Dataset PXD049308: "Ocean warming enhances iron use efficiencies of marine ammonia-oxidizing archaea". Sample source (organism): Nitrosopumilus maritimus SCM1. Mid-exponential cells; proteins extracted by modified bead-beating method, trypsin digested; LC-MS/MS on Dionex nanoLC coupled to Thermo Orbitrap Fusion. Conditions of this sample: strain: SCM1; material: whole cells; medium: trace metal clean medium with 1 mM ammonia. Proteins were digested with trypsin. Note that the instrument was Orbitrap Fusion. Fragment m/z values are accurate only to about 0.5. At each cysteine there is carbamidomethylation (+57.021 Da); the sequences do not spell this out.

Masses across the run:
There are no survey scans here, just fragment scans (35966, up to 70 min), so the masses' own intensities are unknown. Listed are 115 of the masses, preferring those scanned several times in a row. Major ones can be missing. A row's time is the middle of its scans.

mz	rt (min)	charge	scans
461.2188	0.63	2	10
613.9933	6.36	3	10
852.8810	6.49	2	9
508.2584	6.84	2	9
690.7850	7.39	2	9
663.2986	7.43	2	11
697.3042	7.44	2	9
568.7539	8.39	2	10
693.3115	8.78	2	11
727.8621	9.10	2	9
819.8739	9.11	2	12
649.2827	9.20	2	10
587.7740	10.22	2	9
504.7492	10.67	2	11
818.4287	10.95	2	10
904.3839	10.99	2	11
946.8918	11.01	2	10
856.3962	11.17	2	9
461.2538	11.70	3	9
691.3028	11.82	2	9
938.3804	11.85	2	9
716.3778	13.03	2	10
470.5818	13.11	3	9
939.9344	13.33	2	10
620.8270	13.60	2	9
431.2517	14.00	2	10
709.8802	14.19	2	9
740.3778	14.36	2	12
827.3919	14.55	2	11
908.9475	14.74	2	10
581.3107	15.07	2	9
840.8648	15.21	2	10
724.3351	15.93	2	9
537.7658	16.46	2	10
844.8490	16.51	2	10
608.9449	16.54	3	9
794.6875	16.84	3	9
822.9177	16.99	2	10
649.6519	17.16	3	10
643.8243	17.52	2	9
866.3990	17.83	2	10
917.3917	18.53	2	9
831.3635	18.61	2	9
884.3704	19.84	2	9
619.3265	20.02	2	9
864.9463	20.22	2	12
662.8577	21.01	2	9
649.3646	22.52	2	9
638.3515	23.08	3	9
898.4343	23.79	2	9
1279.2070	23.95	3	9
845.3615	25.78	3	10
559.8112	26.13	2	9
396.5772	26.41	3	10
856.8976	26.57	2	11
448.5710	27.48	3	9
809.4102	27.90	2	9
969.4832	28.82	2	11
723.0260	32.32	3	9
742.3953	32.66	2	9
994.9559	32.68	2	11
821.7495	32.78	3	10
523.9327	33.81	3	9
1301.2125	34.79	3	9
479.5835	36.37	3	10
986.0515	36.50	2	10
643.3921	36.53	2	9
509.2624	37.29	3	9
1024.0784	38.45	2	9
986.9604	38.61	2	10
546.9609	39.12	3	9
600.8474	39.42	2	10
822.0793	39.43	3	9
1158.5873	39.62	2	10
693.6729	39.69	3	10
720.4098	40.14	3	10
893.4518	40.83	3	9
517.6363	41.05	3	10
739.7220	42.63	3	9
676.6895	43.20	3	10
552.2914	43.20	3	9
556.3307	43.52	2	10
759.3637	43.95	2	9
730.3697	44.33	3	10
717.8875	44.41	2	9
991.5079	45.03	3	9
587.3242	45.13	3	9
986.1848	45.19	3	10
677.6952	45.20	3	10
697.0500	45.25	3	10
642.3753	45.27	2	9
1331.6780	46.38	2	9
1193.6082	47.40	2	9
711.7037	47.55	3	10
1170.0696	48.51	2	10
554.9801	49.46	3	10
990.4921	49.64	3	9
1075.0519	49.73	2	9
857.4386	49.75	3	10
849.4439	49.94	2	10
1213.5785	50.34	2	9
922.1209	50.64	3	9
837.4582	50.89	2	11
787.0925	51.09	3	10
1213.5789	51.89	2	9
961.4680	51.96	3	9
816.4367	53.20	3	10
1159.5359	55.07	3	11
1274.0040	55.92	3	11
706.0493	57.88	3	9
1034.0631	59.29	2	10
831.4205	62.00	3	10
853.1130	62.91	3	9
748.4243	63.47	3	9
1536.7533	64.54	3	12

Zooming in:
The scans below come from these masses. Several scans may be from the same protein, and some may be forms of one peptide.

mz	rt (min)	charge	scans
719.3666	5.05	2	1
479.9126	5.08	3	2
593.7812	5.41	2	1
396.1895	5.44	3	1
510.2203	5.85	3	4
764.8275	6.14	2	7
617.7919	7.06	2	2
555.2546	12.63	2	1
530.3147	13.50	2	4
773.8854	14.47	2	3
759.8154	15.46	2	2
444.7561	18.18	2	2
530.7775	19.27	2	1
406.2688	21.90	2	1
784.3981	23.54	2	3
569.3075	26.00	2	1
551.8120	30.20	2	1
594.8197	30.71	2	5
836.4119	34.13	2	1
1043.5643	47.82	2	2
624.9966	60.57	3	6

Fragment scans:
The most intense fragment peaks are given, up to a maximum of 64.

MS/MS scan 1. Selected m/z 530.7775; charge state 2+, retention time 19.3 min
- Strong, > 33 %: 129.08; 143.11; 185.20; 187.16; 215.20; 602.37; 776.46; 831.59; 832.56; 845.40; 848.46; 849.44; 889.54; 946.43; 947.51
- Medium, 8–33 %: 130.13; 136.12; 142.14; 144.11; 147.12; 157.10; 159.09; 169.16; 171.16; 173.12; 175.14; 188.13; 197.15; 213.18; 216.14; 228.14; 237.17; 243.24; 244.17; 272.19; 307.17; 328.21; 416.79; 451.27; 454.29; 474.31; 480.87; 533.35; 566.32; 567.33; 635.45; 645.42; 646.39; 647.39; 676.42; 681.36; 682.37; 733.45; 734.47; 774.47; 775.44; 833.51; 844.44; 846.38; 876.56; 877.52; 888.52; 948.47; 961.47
Peak annotations:
175.14 → y1 +R
474.31 → y4 +GLE
602.37 → y6 +GA
733.45 → y7 +M
848.46 → y8 +D
961.47 → y9 +I
213.18 → b2 +VI
328.21 → b3 +D
157.10 → y1-18
185.20 → a2
734.47 → y7 M+1
849.44 → y8 M+1
Best hit: VIDMGAGLER (almost certain)
From: Alanine--tRNA ligase (alaS, A9A565)

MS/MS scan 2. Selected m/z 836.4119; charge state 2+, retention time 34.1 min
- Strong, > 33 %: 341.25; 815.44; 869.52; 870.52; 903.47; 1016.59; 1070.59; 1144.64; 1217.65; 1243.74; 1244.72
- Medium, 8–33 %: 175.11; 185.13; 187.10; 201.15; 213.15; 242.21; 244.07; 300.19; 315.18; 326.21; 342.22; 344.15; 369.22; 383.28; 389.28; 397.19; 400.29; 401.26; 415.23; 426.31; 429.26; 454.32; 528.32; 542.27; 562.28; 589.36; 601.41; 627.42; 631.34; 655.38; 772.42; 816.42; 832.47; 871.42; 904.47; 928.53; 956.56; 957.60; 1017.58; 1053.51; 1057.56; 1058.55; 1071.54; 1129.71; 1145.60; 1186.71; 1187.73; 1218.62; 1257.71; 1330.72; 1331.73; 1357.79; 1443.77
Peak annotations:
631.34 → y5
815.44 → y7 +PS
928.53 → y8 +I
1057.56 → y9 +E
1144.64 → y10 +S
1257.71 → y11 +I
1443.77 → y13 +DA
344.15 → b3 +EVD
415.23 → b4 +A
528.32 → b5 +I
326.21 → b3-18
201.15 → a2
397.19 → b4-18 or y3
816.42 → y7 M+1
1145.60 → y10 M+1
Best hit: EVDAISEIPSSFYSK (almost certain)
From: Alanine--tRNA ligase (alaS, A9A565)

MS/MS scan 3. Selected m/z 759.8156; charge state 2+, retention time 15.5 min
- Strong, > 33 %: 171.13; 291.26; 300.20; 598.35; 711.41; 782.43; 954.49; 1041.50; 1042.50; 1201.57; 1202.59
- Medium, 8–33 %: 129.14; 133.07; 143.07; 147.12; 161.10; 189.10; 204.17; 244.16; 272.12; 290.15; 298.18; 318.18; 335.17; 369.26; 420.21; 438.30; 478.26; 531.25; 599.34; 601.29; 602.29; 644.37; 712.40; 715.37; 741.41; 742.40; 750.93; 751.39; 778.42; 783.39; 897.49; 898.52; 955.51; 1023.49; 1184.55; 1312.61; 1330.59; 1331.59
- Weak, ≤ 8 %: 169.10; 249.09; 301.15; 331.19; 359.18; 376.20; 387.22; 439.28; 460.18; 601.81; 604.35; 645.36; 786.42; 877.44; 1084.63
Peak annotations:
147.12 → y1 +K
204.17 → y2 +G
291.26 → y3 +S
438.30 → y4 +F
598.35 → y5 +C
711.41 → y6 +L
782.43 → y7 +A
897.49 → y8 +D
954.49 → y9 +G
1041.50 → y10 +S
1201.57 → y11 +C
601.29 → y11^2+
1330.59 → y12 +E
189.10 → b2 +ST
318.18 → b3 +E
478.26 → b4 +C
129.14 → y1-18
420.21 → y4-18
1023.49 → y10-18
1184.55 → y11-17
1312.61 → y12-18
171.13 → b2-18
300.20 → b3-18
460.18 → b4-18
604.35 → b6-18
161.10 → a2
290.15 → a3
750.93 → p-18^2+
439.28 → y4 M+1
599.34 → y5 M+1
712.40 → y6 M+1
783.39 → y7 M+1
898.52 → y8 M+1
955.51 → y9 M+1
1042.50 → y10 M+1
1202.59 → y11 M+1
1331.59 → y12 M+1
Best hit: STECSGDALCFSGK (almost certain)
From: Excalibur domain protein (Nmar_1467, A9A3V1)

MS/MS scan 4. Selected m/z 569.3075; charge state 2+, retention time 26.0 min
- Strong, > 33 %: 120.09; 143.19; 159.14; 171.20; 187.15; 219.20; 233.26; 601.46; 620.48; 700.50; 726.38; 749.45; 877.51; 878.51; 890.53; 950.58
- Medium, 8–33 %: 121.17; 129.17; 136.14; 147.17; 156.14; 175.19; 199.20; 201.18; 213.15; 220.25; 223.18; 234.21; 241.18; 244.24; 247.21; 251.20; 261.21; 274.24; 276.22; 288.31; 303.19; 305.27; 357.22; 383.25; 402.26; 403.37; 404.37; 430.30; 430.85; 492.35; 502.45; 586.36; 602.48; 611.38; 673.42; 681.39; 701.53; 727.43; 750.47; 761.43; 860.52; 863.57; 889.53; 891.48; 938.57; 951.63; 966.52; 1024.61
Peak annotations:
175.19 → y1 +R
288.31 → y2 +I
492.35 → y4 +GF
620.48 → y5 +Q
749.45 → y6 +E
877.51 → y7 +Q
1024.61 → y8 +F
261.21 → b2 +LF
860.52 → y7-17
233.26 → a2
120.09 → immonium F
750.47 → y6 M+1
878.51 → y7 M+1
Best hit: LFQEQGFIR (almost certain)
From: Alanine--tRNA ligase (alaS, A9A565)

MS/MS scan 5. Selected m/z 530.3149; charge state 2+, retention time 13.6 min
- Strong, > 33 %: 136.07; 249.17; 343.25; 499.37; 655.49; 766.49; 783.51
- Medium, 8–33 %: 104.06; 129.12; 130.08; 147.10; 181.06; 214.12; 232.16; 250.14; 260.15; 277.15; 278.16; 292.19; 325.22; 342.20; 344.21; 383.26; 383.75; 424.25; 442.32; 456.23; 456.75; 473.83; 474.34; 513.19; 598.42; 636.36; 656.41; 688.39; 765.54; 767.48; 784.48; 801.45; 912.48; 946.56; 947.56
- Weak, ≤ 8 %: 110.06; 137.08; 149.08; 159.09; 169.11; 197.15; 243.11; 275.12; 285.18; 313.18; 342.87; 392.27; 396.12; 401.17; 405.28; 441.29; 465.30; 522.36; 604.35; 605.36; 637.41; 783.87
Peak annotations:
147.10 → y1 +K
343.25 → y3 +PV
442.32 → y4 +V
598.42 → y6 +GV
655.49 → y7 +G
783.51 → y8 +Q
392.27 → y8^2+
946.56 → y9 +Y
473.83 → y9^2+
277.15 → b2 +IY
405.28 → b3 +Q
129.12 → y1-18
325.22 → y3-18
424.25 → y4-18
766.49 → y8-17
249.17 → a2
136.07 → immonium Y
656.41 → y7 M+1
767.48 → y8-17 M+1
947.56 → y9 M+1
Best hit: IYQGGVVPVK (almost certain)
From: Alanine--tRNA ligase (alaS, A9A565)

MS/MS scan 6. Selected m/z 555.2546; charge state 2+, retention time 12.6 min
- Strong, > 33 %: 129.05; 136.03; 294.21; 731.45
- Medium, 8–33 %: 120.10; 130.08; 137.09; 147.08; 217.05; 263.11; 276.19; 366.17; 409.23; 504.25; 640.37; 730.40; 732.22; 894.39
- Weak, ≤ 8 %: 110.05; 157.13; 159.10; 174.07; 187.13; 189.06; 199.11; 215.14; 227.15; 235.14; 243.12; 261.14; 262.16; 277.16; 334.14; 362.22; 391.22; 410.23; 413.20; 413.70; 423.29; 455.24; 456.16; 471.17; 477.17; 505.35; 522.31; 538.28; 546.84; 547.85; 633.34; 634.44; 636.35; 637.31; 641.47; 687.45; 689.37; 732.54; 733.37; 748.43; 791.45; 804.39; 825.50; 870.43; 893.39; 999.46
Peak annotations:
147.08 → y1 +K
276.19 → y2 +E
391.22 → y3 +D
504.25 → y4 +L
633.34 → y5 +E
730.40 → y6 +P
366.17 → y6^2+
893.39 → y7 +Y
217.05 → b2 +DT
477.17 → b4 +YP
129.05 → y1-18
199.11 → b2-18
362.22 → b3-18
189.06 → a2
136.03 → immonium Y
Best hit: DTYPELDEK (almost certain)
From: Alanine--tRNA ligase (alaS, A9A565)

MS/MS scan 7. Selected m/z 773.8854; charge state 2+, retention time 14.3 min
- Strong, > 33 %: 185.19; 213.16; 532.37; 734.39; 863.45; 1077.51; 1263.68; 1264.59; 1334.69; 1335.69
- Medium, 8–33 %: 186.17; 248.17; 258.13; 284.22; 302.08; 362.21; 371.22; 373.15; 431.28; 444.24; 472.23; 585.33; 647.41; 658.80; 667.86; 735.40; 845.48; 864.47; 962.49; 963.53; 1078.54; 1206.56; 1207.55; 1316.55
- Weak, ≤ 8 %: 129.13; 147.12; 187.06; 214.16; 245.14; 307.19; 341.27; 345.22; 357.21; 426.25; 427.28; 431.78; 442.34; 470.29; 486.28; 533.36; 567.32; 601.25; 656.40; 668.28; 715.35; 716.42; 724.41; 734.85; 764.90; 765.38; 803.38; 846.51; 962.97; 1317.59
Peak annotations:
147.12 → y1 +K
248.17 → y2 +T
362.21 → y3 +N
532.37 → y5 +GI
647.41 → y6 +D
734.39 → y7 +S
863.45 → y8 +E
962.49 → y9 +V
1077.51 → y10 +D
1206.56 → y11 +E
1263.68 → y12 +G
1334.69 → y13 +A
667.86 → y13^2+
724.41 → y14^2+ +L
213.16 → b2 +VL
284.22 → b3 +A
341.27 → b4 +G
470.29 → b5 +E
585.33 → b6 +D
129.13 → y1-18
345.22 → y3-17
716.42 → y7-18
845.48 → y8-18
1316.55 → y13-18
658.80 → y13-18^2+
715.35 → y14-18^2+
567.32 → b6-18
185.19 → a2
442.34 → a5
656.40 → a7
764.90 → p-18^2+
533.36 → y5 M+1
846.51 → y8-18 M+1
864.47 → y8 M+1
1078.54 → y10 M+1
1207.55 → y11 M+1
1264.59 → y12 M+1
1335.69 → y13 M+1
Best hit: VLAGEDVESDGINTK (almost certain)
From: Alanine--tRNA ligase (alaS, A9A565)

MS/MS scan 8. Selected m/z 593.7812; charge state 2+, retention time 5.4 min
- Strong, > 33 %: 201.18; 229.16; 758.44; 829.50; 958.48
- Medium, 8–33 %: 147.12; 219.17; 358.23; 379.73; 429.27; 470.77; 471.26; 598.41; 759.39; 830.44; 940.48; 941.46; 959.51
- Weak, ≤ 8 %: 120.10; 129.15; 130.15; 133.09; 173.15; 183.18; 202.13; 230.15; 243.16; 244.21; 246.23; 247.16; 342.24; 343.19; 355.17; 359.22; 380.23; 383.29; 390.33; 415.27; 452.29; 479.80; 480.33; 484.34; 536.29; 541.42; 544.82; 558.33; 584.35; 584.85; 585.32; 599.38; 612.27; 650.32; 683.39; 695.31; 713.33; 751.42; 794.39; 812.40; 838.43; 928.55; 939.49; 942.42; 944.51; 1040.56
Peak annotations:
147.12 → y1 +K
246.23 → y2 +V
383.29 → y3 +H
484.34 → y4 +T
541.42 → y5 +G
598.41 → y6 +G
758.44 → y7 +C
379.73 → y7^2+
829.50 → y8 +A
415.27 → y8^2+
958.48 → y9 +E
479.80 → y9^2+
536.29 → y10^2+ +I
229.16 → b2 +DI
358.23 → b3 +E
429.27 → b4 +A
1040.56 → b10
129.15 → y1-18
812.40 → y8-17
940.48 → y9-18
470.77 → y9-18^2+
201.18 → a2
584.85 → p-18^2+
359.22 → b3 M+1
599.38 → y6 M+1
759.39 → y7 M+1
830.44 → y8 M+1
959.51 → y9 M+1
Best hit: DIEACGGTHVK (almost certain)
From: Alanine--tRNA ligase (alaS, A9A565)

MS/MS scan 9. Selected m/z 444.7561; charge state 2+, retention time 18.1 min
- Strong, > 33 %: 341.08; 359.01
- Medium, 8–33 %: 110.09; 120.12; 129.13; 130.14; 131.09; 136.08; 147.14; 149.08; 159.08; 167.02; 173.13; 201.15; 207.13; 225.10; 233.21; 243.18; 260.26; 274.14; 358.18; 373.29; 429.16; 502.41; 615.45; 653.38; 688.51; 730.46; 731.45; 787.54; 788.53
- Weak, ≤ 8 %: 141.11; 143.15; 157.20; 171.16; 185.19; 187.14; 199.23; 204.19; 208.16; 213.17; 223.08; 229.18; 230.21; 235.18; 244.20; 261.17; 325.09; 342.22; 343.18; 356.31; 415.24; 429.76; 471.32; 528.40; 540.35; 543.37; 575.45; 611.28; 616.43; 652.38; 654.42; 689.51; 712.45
Peak annotations:
147.14 → y1 +K
260.26 → y2 +I
373.29 → y3 +L
502.41 → y4 +E
615.45 → y5 +I
730.46 → y6 +D
787.54 → y7 +G
159.08 → b2 +TG
274.14 → b3 +D
129.13 → y1-18
243.18 → y2-17
356.31 → y3-17
712.45 → y6-18
141.11 → b2-18
611.28 → b6-18
616.43 → y5 M+1
731.45 → y6 M+1
788.53 → y7 M+1
Best hit: TGDIELIK (almost certain)
From: Alanine--tRNA ligase (alaS, A9A565)

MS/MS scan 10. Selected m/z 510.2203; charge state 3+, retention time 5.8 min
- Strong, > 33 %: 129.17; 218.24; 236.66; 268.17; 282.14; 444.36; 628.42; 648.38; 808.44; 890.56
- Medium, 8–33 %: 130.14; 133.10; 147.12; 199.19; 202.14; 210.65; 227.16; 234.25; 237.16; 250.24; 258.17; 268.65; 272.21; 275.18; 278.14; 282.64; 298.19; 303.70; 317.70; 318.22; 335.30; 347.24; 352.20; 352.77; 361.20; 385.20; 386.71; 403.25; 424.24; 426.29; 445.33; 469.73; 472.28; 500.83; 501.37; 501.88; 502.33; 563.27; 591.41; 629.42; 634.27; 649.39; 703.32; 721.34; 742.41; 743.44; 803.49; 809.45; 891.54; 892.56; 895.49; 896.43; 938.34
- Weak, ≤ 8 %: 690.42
Peak annotations:
147.12 → y1 +K
218.24 → y2 +A
347.24 → y3 +E
444.36 → y4 +P
591.41 → y5 +F
648.38 → y6 +G
808.44 → y7 +C
895.49 → y8 +S
275.18 → b2 +HH
403.25 → b3 +Q
202.14 → b3^2+
563.27 → b4 +C
282.14 → b4^2+
634.27 → b5 +A
317.70 → b5^2+
721.34 → b6 +S
361.20 → b6^2+
938.34 → b8 +CG
469.73 → b8^2+
129.17 → y1-18
426.29 → y4-18
385.20 → b3-18
703.32 → b6-18
352.20 → b6-18^2+
445.33 → y4 M+1
649.39 → y6 M+1
809.45 → y7 M+1
896.43 → y8 M+1
Best hit: HHQCASCGFPEAK (almost certain)
From: Large ribosomal subunit protein eL37 (rpl37e, A9A2Y8)

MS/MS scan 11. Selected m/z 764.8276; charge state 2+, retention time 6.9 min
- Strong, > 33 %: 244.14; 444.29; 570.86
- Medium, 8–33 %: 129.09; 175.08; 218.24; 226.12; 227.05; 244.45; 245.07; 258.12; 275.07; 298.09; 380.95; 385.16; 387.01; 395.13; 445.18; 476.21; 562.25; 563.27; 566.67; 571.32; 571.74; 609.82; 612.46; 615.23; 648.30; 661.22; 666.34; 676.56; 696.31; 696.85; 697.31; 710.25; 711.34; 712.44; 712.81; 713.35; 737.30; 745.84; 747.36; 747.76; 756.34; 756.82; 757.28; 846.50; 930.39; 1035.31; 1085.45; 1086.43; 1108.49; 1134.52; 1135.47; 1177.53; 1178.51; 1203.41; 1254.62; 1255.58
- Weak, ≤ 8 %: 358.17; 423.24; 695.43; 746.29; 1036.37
Same neutral mass as scan 10, in a different charge state. The peaks in common include that scan's b2, b4, y2, y4 and y6.
Peak annotations:
218.24 → y2 +AK
444.29 → y4 +PE
648.30 → y6 +GF
1254.62 → y11
696.31 → y12^2+ +H
275.07 → b2 +HH
563.27 → b4 +QC
1085.45 → b9
129.09 → y1-18
1108.49 → y10-18
385.16 → b3-18
445.18 → y4 M+1
1086.43 → b9 M+1
Best hit: HHQCASCGFPEAK (highly likely)
From: Large ribosomal subunit protein eL37 (rpl37e, A9A2Y8)

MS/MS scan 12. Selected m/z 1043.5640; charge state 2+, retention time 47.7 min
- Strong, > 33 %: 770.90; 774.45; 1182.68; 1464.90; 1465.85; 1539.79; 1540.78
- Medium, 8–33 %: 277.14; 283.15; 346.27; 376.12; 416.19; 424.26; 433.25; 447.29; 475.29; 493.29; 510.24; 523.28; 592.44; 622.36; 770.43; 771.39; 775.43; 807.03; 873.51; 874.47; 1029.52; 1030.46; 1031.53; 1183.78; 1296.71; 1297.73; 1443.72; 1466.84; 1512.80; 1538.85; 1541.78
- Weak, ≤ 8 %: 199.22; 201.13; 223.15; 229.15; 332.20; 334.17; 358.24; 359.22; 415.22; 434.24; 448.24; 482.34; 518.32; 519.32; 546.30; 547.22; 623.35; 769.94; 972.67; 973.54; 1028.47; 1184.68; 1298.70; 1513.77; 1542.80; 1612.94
Peak annotations:
448.24 → y3 +CLR
774.45 → y6 +PQT
873.51 → y7 +V
972.67 → y8 +V
1182.68 → y10 +PL
1296.71 → y11 +N
1464.90 → y13 +PA
199.22 → b2 +VV
346.27 → b3 +F
475.29 → b4 +E
622.36 → b5 +F
447.29 → a4
775.43 → y6 M+1
1183.78 → y10 M+1
1297.73 → y11 M+1
Best hit: VVFEFPANPLVVPQTCLR (almost certain)
From: Alanine--tRNA ligase (alaS, A9A565)

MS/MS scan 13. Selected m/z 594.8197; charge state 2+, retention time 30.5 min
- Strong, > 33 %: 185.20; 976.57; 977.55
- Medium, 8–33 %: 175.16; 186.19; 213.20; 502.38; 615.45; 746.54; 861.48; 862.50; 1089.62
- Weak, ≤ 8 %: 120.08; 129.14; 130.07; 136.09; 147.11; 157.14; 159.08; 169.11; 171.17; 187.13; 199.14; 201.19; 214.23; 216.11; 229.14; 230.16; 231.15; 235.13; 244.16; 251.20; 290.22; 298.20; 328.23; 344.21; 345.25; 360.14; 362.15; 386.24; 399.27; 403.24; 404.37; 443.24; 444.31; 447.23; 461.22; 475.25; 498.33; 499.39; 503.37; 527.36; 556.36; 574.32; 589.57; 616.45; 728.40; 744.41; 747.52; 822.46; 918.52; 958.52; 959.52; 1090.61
Peak annotations:
175.16 → y1 +R
290.22 → y2 +D
403.24 → y3 +L
502.38 → y4 +V
615.45 → y5 +I
746.54 → y6 +M
861.48 → y7 +D
976.57 → y8 +D
1089.62 → y9 +I
213.20 → b2 +VI
328.23 → b3 +D
443.24 → b4 +D
574.32 → b5 +M
157.14 → y1-18
386.24 → y3-17
958.52 → y8-18
556.36 → b5-18
185.20 → a2
404.37 → y3 M+1
444.31 → b4 M+1
503.37 → y4 M+1
616.45 → y5 M+1
747.52 → y6 M+1
862.50 → y7 M+1
977.55 → y8 M+1
1090.61 → y9 M+1
Best hit: VIDDMIVLDR (almost certain)
From: Alanine--tRNA ligase (alaS, A9A565)

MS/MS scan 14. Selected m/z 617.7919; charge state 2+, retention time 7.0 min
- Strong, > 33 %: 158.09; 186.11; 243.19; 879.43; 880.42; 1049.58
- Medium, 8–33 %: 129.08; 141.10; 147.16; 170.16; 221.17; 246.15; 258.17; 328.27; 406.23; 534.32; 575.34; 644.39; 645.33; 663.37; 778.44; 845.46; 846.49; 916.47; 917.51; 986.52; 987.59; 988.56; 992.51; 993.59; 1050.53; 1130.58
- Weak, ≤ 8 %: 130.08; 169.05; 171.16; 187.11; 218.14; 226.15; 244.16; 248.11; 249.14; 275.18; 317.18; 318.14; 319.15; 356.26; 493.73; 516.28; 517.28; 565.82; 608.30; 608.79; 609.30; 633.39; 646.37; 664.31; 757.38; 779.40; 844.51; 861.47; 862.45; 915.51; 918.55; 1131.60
Peak annotations:
147.16 → y1 +K
275.18 → y2 +Q
406.23 → y3 +M
534.32 → y4 +Q
663.37 → y5 +E
778.44 → y6 +D
879.43 → y7 +T
992.51 → y8 +I
1049.58 → y9 +G
186.11 → b2 +NA
243.19 → b3 +G
356.26 → b4 +I
129.08 → y1-18
258.17 → y2-17
645.33 → y5-18
861.47 → y7-18
169.05 → b2-17
226.15 → b3-17
158.09 → a2
328.27 → a4
608.79 → p-18^2+
664.31 → y5 M+1
779.40 → y6 M+1
880.42 → y7 M+1
993.59 → y8 M+1
1050.53 → y9 M+1
Best hit: NAGITDEQMQK (almost certain)
From: Alanine--tRNA ligase (alaS, A9A565)

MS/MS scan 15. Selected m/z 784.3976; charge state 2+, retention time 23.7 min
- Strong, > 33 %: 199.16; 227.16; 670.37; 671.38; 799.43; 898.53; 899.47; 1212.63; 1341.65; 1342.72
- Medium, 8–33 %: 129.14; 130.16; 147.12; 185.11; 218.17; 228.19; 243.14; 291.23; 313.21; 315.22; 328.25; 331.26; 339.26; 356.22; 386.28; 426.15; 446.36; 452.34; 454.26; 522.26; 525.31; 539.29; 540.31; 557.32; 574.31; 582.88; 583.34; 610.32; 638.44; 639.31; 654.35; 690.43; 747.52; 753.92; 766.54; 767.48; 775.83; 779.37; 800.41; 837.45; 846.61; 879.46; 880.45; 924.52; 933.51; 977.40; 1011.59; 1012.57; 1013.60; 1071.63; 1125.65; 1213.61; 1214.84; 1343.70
Peak annotations:
147.12 → y1 +K
291.23 → y3 +SG
454.26 → y4 +Y
583.34 → y5 +E
670.37 → y6 +S
799.43 → y7 +E
1011.59 → y9 +IV
1125.65 → y10 +N
1212.63 → y11 +S
1341.65 → y12 +E
227.16 → b2 +LL
356.22 → b3 +E
557.32 → b5 +SN
129.14 → y1-18
539.29 → b5-18
540.31 → b5-17
199.16 → a2
328.25 → a3
898.53 → y8 or b8
800.41 → y7 M+1
1213.61 → y11 M+1
1342.72 → y12 M+1
Best hit: LLESNIVESEYSGK (almost certain)
From: Transcriptional regulator, TrmB (Nmar_1326, A9A2I3)

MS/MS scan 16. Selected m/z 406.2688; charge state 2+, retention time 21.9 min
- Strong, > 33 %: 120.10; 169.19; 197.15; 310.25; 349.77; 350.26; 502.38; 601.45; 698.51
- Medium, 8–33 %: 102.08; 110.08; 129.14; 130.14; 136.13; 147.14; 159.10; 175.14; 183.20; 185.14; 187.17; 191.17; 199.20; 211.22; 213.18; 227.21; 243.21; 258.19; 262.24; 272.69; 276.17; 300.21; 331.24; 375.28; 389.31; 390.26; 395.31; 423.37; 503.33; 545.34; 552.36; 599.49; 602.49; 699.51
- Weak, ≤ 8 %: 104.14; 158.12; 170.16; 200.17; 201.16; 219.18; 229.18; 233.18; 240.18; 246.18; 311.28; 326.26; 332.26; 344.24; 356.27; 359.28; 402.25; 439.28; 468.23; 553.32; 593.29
Peak annotations:
147.14 → y1 +K
276.17 → y2 +E
389.31 → y3 +L
502.38 → y4 +L
601.45 → y5 +V
698.51 → y6 +P
349.77 → y6^2+
211.22 → b2 +IP
310.25 → b3 +V
423.37 → b4 +L
129.14 → y1-18
258.19 → y2-18
183.20 → a2
395.31 → a4
390.26 → y3 M+1
503.33 → y4 M+1
602.49 → y5 M+1
699.51 → y6 M+1
Best hit: IPVLLEK (almost certain)
From: Alanine--tRNA ligase (alaS, A9A565)

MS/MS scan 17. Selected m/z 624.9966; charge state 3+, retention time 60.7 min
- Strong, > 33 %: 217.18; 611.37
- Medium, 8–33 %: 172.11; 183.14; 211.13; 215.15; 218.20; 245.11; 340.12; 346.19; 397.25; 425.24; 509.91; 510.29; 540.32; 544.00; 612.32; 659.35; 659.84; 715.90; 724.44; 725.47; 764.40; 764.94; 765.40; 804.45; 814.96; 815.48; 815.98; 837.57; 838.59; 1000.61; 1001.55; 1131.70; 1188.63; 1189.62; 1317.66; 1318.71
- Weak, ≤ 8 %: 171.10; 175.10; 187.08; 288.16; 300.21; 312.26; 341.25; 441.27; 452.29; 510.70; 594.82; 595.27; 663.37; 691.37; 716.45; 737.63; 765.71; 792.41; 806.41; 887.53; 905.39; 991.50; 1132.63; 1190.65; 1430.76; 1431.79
Peak annotations:
175.10 → y1 +R
288.16 → y2 +L
425.24 → y3 +H
540.32 → y4 +D
611.37 → y5 +A
724.44 → y6 +I
837.57 → y7 +L
1000.61 → y8 +Y
1131.70 → y9 +M
1188.63 → y10 +G
594.82 → y10^2+
397.25 → y10^3+
1317.66 → y11 +E
659.35 → y11^2+
764.40 → y13^2+ +PL
814.96 → y14^2+ +T
544.00 → y14^3+
245.11 → b2 +MI
346.19 → b3 +T
217.18 → a2
509.91 → b9-18^2+ or y13^3+
715.90 → y12^2+ or b13-18^2+
612.32 → y5 M+1
725.47 → y6 M+1
838.59 → y7 M+1
1001.55 → y8 M+1
1132.63 → y9 M+1
1189.62 → y10 M+1
1318.71 → y11 M+1
Best hit: MITPLEGMYLIADHLR (almost certain)
From: Alanine--tRNA ligase (alaS, A9A565)

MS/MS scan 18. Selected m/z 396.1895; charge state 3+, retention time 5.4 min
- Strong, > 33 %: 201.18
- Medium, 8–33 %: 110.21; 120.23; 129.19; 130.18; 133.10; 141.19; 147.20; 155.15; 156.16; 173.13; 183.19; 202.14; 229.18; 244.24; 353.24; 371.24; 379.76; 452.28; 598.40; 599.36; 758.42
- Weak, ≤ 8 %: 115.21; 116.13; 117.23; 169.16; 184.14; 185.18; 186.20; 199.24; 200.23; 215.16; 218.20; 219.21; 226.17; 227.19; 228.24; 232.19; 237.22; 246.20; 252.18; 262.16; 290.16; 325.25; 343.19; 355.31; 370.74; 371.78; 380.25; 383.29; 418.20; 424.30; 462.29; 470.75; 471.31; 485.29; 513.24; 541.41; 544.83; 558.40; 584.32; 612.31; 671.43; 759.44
The same neutral mass as scan 8, in a different charge state and at about the same time. Shared peaks include scan 8's b2, y1, y2, y3, y5, y6, y7 and y7^2+.
Peak annotations:
147.20 → y1 +K
246.20 → y2 +V
383.29 → y3 +H
541.41 → y5 +GT
598.40 → y6 +G
758.42 → y7 +C
379.76 → y7^2+
229.18 → b2 +DI
129.19 → y1-18
201.18 → a2
110.21 → immonium H
599.36 → y6 M+1
759.44 → y7 M+1
Best hit: DIEACGGTHVK (almost certain)
From: Alanine--tRNA ligase (alaS, A9A565)

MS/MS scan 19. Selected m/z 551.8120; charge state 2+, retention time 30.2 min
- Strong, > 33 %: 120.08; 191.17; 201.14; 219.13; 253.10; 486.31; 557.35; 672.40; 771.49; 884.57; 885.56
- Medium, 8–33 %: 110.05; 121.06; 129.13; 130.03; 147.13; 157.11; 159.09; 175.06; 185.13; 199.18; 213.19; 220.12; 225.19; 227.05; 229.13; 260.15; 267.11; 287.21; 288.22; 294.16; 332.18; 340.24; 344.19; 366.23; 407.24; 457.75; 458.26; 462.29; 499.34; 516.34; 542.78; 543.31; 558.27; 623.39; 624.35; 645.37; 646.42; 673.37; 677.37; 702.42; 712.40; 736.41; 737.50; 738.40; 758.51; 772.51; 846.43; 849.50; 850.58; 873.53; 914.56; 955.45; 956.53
Peak annotations:
147.13 → y1 +K
260.15 → y2 +L
486.31 → y4 +PE
557.35 → y5 +A
672.40 → y6 +D
771.49 → y7 +V
884.57 → y8 +L
955.45 → y9 +A
219.13 → b2 +FA
332.18 → b3 +L
956.53 → b9
129.13 → y1-18
201.14 → b2-18
191.17 → a2
542.78 → p-18^2+
558.27 → y5 M+1
673.37 → y6 M+1
772.51 → y7 M+1
885.56 → y8 M+1
Best hit: FALVDAPELK (almost certain)
From: Excalibur domain protein (Nmar_1467, A9A3V1)

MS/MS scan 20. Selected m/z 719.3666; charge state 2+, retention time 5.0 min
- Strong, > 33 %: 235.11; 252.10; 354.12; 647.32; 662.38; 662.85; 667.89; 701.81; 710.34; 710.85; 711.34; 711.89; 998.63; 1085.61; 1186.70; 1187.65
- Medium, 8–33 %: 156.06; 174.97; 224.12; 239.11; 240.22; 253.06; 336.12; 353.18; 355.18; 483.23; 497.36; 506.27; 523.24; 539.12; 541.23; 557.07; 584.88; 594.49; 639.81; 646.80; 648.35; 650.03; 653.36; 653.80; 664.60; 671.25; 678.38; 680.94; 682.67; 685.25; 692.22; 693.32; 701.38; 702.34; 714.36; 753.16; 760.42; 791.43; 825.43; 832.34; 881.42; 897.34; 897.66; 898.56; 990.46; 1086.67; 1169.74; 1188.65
Peak annotations:
647.32 → y6
760.42 → y7 +I
897.66 → y8 +H
998.63 → y9 +T
1085.61 → y10 +S
1186.70 → y11 +T
662.38 → y12^2+ +H
252.10 → b2 +NH
353.18 → b3 +T
541.23 → b5 +ST
678.38 → b6 +H
791.43 → b7 +I
235.11 → b2-17
336.12 → b3-17
523.24 → b5-18
224.12 → a2
710.85 → p-18^2+
711.34 → p-17^2+
648.35 → y6 M+1
898.56 → y8 M+1
1086.67 → y10 M+1
1187.65 → y11 M+1
Best hit: NHTSTHIINASSR (almost certain)
From: Alanine--tRNA ligase (alaS, A9A565)

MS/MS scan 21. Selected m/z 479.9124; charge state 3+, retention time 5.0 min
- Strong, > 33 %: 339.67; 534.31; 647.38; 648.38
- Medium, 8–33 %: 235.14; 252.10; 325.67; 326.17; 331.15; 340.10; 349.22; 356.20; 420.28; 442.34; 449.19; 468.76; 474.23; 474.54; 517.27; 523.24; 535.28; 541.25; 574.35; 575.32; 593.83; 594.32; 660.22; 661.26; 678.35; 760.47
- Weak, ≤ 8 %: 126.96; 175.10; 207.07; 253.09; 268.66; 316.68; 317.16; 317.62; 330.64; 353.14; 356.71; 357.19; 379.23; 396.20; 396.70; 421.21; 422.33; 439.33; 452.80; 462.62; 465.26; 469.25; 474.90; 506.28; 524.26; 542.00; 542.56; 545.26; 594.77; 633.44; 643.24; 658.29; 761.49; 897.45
Same neutral mass as scan 20, at another charge and at about the same time. The peaks in common include scan 20's b2, b3, b5, b6, y6, y7 and y8.
Peak annotations:
349.22 → y3 +SSR
420.28 → y4 +A
534.31 → y5 +N
647.38 → y6 +I
760.47 → y7 +I
897.45 → y8 +H
449.19 → y8^2+
593.83 → y11^2+ +TST
252.10 → b2 +NH
353.14 → b3 +T
541.25 → b5 +ST
678.35 → b6 +H
339.67 → b6^2+
452.80 → b8^2+ +II
545.26 → b10^2+ +NA
517.27 → y5-17
235.14 → b2-17
523.24 → b5-18
474.23 → p-18^3+
535.28 → y5 M+1
648.38 → y6 M+1
761.49 → y7 M+1
Best hit: NHTSTHIINASSR (almost certain)
From: Alanine--tRNA ligase (alaS, A9A565)

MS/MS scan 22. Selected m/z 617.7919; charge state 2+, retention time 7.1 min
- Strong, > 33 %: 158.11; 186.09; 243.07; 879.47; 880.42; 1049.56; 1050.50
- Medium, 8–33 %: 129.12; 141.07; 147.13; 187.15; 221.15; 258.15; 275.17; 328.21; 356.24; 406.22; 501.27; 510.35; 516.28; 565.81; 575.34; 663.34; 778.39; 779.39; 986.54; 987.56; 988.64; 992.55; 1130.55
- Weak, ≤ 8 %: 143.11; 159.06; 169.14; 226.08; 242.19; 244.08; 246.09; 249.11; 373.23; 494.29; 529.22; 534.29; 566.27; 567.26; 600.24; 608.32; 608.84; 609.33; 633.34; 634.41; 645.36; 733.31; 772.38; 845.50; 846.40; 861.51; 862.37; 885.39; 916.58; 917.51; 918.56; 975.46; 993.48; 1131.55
Same precursor as scan 14 and at about the same time. The peaks in common include scan 14's y2, y3, y4, y5, y6, y7, y8 and y9.
Peak annotations:
147.13 → y1 +K
275.17 → y2 +Q
406.22 → y3 +M
534.29 → y4 +Q
663.34 → y5 +E
778.39 → y6 +D
879.47 → y7 +T
992.55 → y8 +I
1049.56 → y9 +G
186.09 → b2 +NA
243.07 → b3 +G
356.24 → b4 +I
129.12 → y1-18
258.15 → y2-17
516.28 → y4-18
645.36 → y5-18
861.51 → y7-18
862.37 → y7-17
975.46 → y8-17
169.14 → b2-17
226.08 → b3-17
158.11 → a2
328.21 → a4
608.84 → p-18^2+
779.39 → y6 M+1
880.42 → y7 M+1
993.48 → y8 M+1
1050.50 → y9 M+1
Best hit: NAGITDEQMQK (almost certain)
From: Alanine--tRNA ligase (alaS, A9A565)

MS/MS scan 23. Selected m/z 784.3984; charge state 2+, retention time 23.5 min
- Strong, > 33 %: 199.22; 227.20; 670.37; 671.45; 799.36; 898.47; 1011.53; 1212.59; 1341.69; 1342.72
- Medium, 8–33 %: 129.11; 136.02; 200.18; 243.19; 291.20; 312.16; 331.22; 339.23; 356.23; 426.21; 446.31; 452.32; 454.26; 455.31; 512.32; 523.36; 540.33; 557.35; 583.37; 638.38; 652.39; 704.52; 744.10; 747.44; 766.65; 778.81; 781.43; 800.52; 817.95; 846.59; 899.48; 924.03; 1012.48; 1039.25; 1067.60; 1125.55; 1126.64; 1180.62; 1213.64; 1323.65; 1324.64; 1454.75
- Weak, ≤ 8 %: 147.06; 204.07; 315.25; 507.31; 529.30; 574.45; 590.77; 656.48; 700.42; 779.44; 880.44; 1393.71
The same precursor as scan 15 and at about the same time. Shared peaks include that scan's y3, y4, y5, y7, y9, y10, y11 and y12.
Peak annotations:
147.06 → y1 +K
204.07 → y2 +G
291.20 → y3 +S
454.26 → y4 +Y
583.37 → y5 +E
799.36 → y7 +ES
898.47 → y8 +V
1011.53 → y9 +I
1125.55 → y10 +N
1212.59 → y11 +S
1341.69 → y12 +E
1454.75 → y13 +L
227.20 → b2 +LL
356.23 → b3 +E
557.35 → b5 +SN
129.11 → y1-18
781.43 → y7-18
1323.65 → y12-18
1324.64 → y12-17
339.23 → b3-17
426.21 → b4-17
540.33 → b5-17
652.39 → b6-18
199.22 → a2
529.30 → a5
1393.71 → a13
670.37 → y6 or b6
136.02 → immonium Y
455.31 → y4 M+1
800.52 → y7 M+1
899.48 → y8 M+1
1012.48 → y9 M+1
1126.64 → y10 M+1
1213.64 → y11 M+1
1342.72 → y12 M+1
Best hit: LLESNIVESEYSGK (almost certain)
From: Transcriptional regulator, TrmB (Nmar_1326, A9A2I3)

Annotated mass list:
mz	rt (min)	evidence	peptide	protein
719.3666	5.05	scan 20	NHTSTHIINASSR	alaS
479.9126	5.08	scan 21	NHTSTHIINASSR	alaS
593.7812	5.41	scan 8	DIEACGGTHVK	alaS
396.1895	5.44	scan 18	DIEACGGTHVK	alaS
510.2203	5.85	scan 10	HHQCASCGFPEAK	rpl37e
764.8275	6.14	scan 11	HHQCASCGFPEAK	rpl37e
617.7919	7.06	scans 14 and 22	NAGITDEQMQK	alaS
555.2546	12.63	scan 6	DTYPELDEK	alaS
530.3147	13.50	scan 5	IYQGGVVPVK	alaS
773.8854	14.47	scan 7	VLAGEDVESDGINTK	alaS
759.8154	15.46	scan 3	STECSGDALCFSGK	Excalibur domain protein (A9A3V1)
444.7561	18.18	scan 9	TGDIELIK	alaS
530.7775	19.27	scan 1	VIDMGAGLER	alaS
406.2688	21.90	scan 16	IPVLLEK	alaS
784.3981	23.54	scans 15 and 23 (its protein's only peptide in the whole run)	LLESNIVESEYSGK	Transcriptional regulator, TrmB (A9A2I3) (rests on one peptide)
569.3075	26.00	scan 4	LFQEQGFIR	alaS
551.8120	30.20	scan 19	FALVDAPELK	Excalibur domain protein (A9A3V1)
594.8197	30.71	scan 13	VIDDMIVLDR	alaS
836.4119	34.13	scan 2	EVDAISEIPSSFYSK	alaS
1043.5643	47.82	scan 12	VVFEFPANPLVVPQTCLR	alaS
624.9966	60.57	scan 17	MITPLEGMYLIADHLR	alaS

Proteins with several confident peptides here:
- Scans 1, 2, 4, 5, 6, 7, 8, 9, 12, 13, 14, 16, 17, 18, 20, 21 and 22: 14 peptides of Alanine--tRNA ligase (alaS, A9A565). These scans cover residues 22-30, 122-139, 242-251, 314-340, 394-402, 458-472, 515-524, 586-598, 667-676, 687-697, 699-706 and 767-788 of its 889 residues.
- Scans 3 and 19: 2 peptides of Excalibur domain protein (Nmar_1467, A9A3V1). These scans cover residues 76-89 and 108-117 of its 259 residues.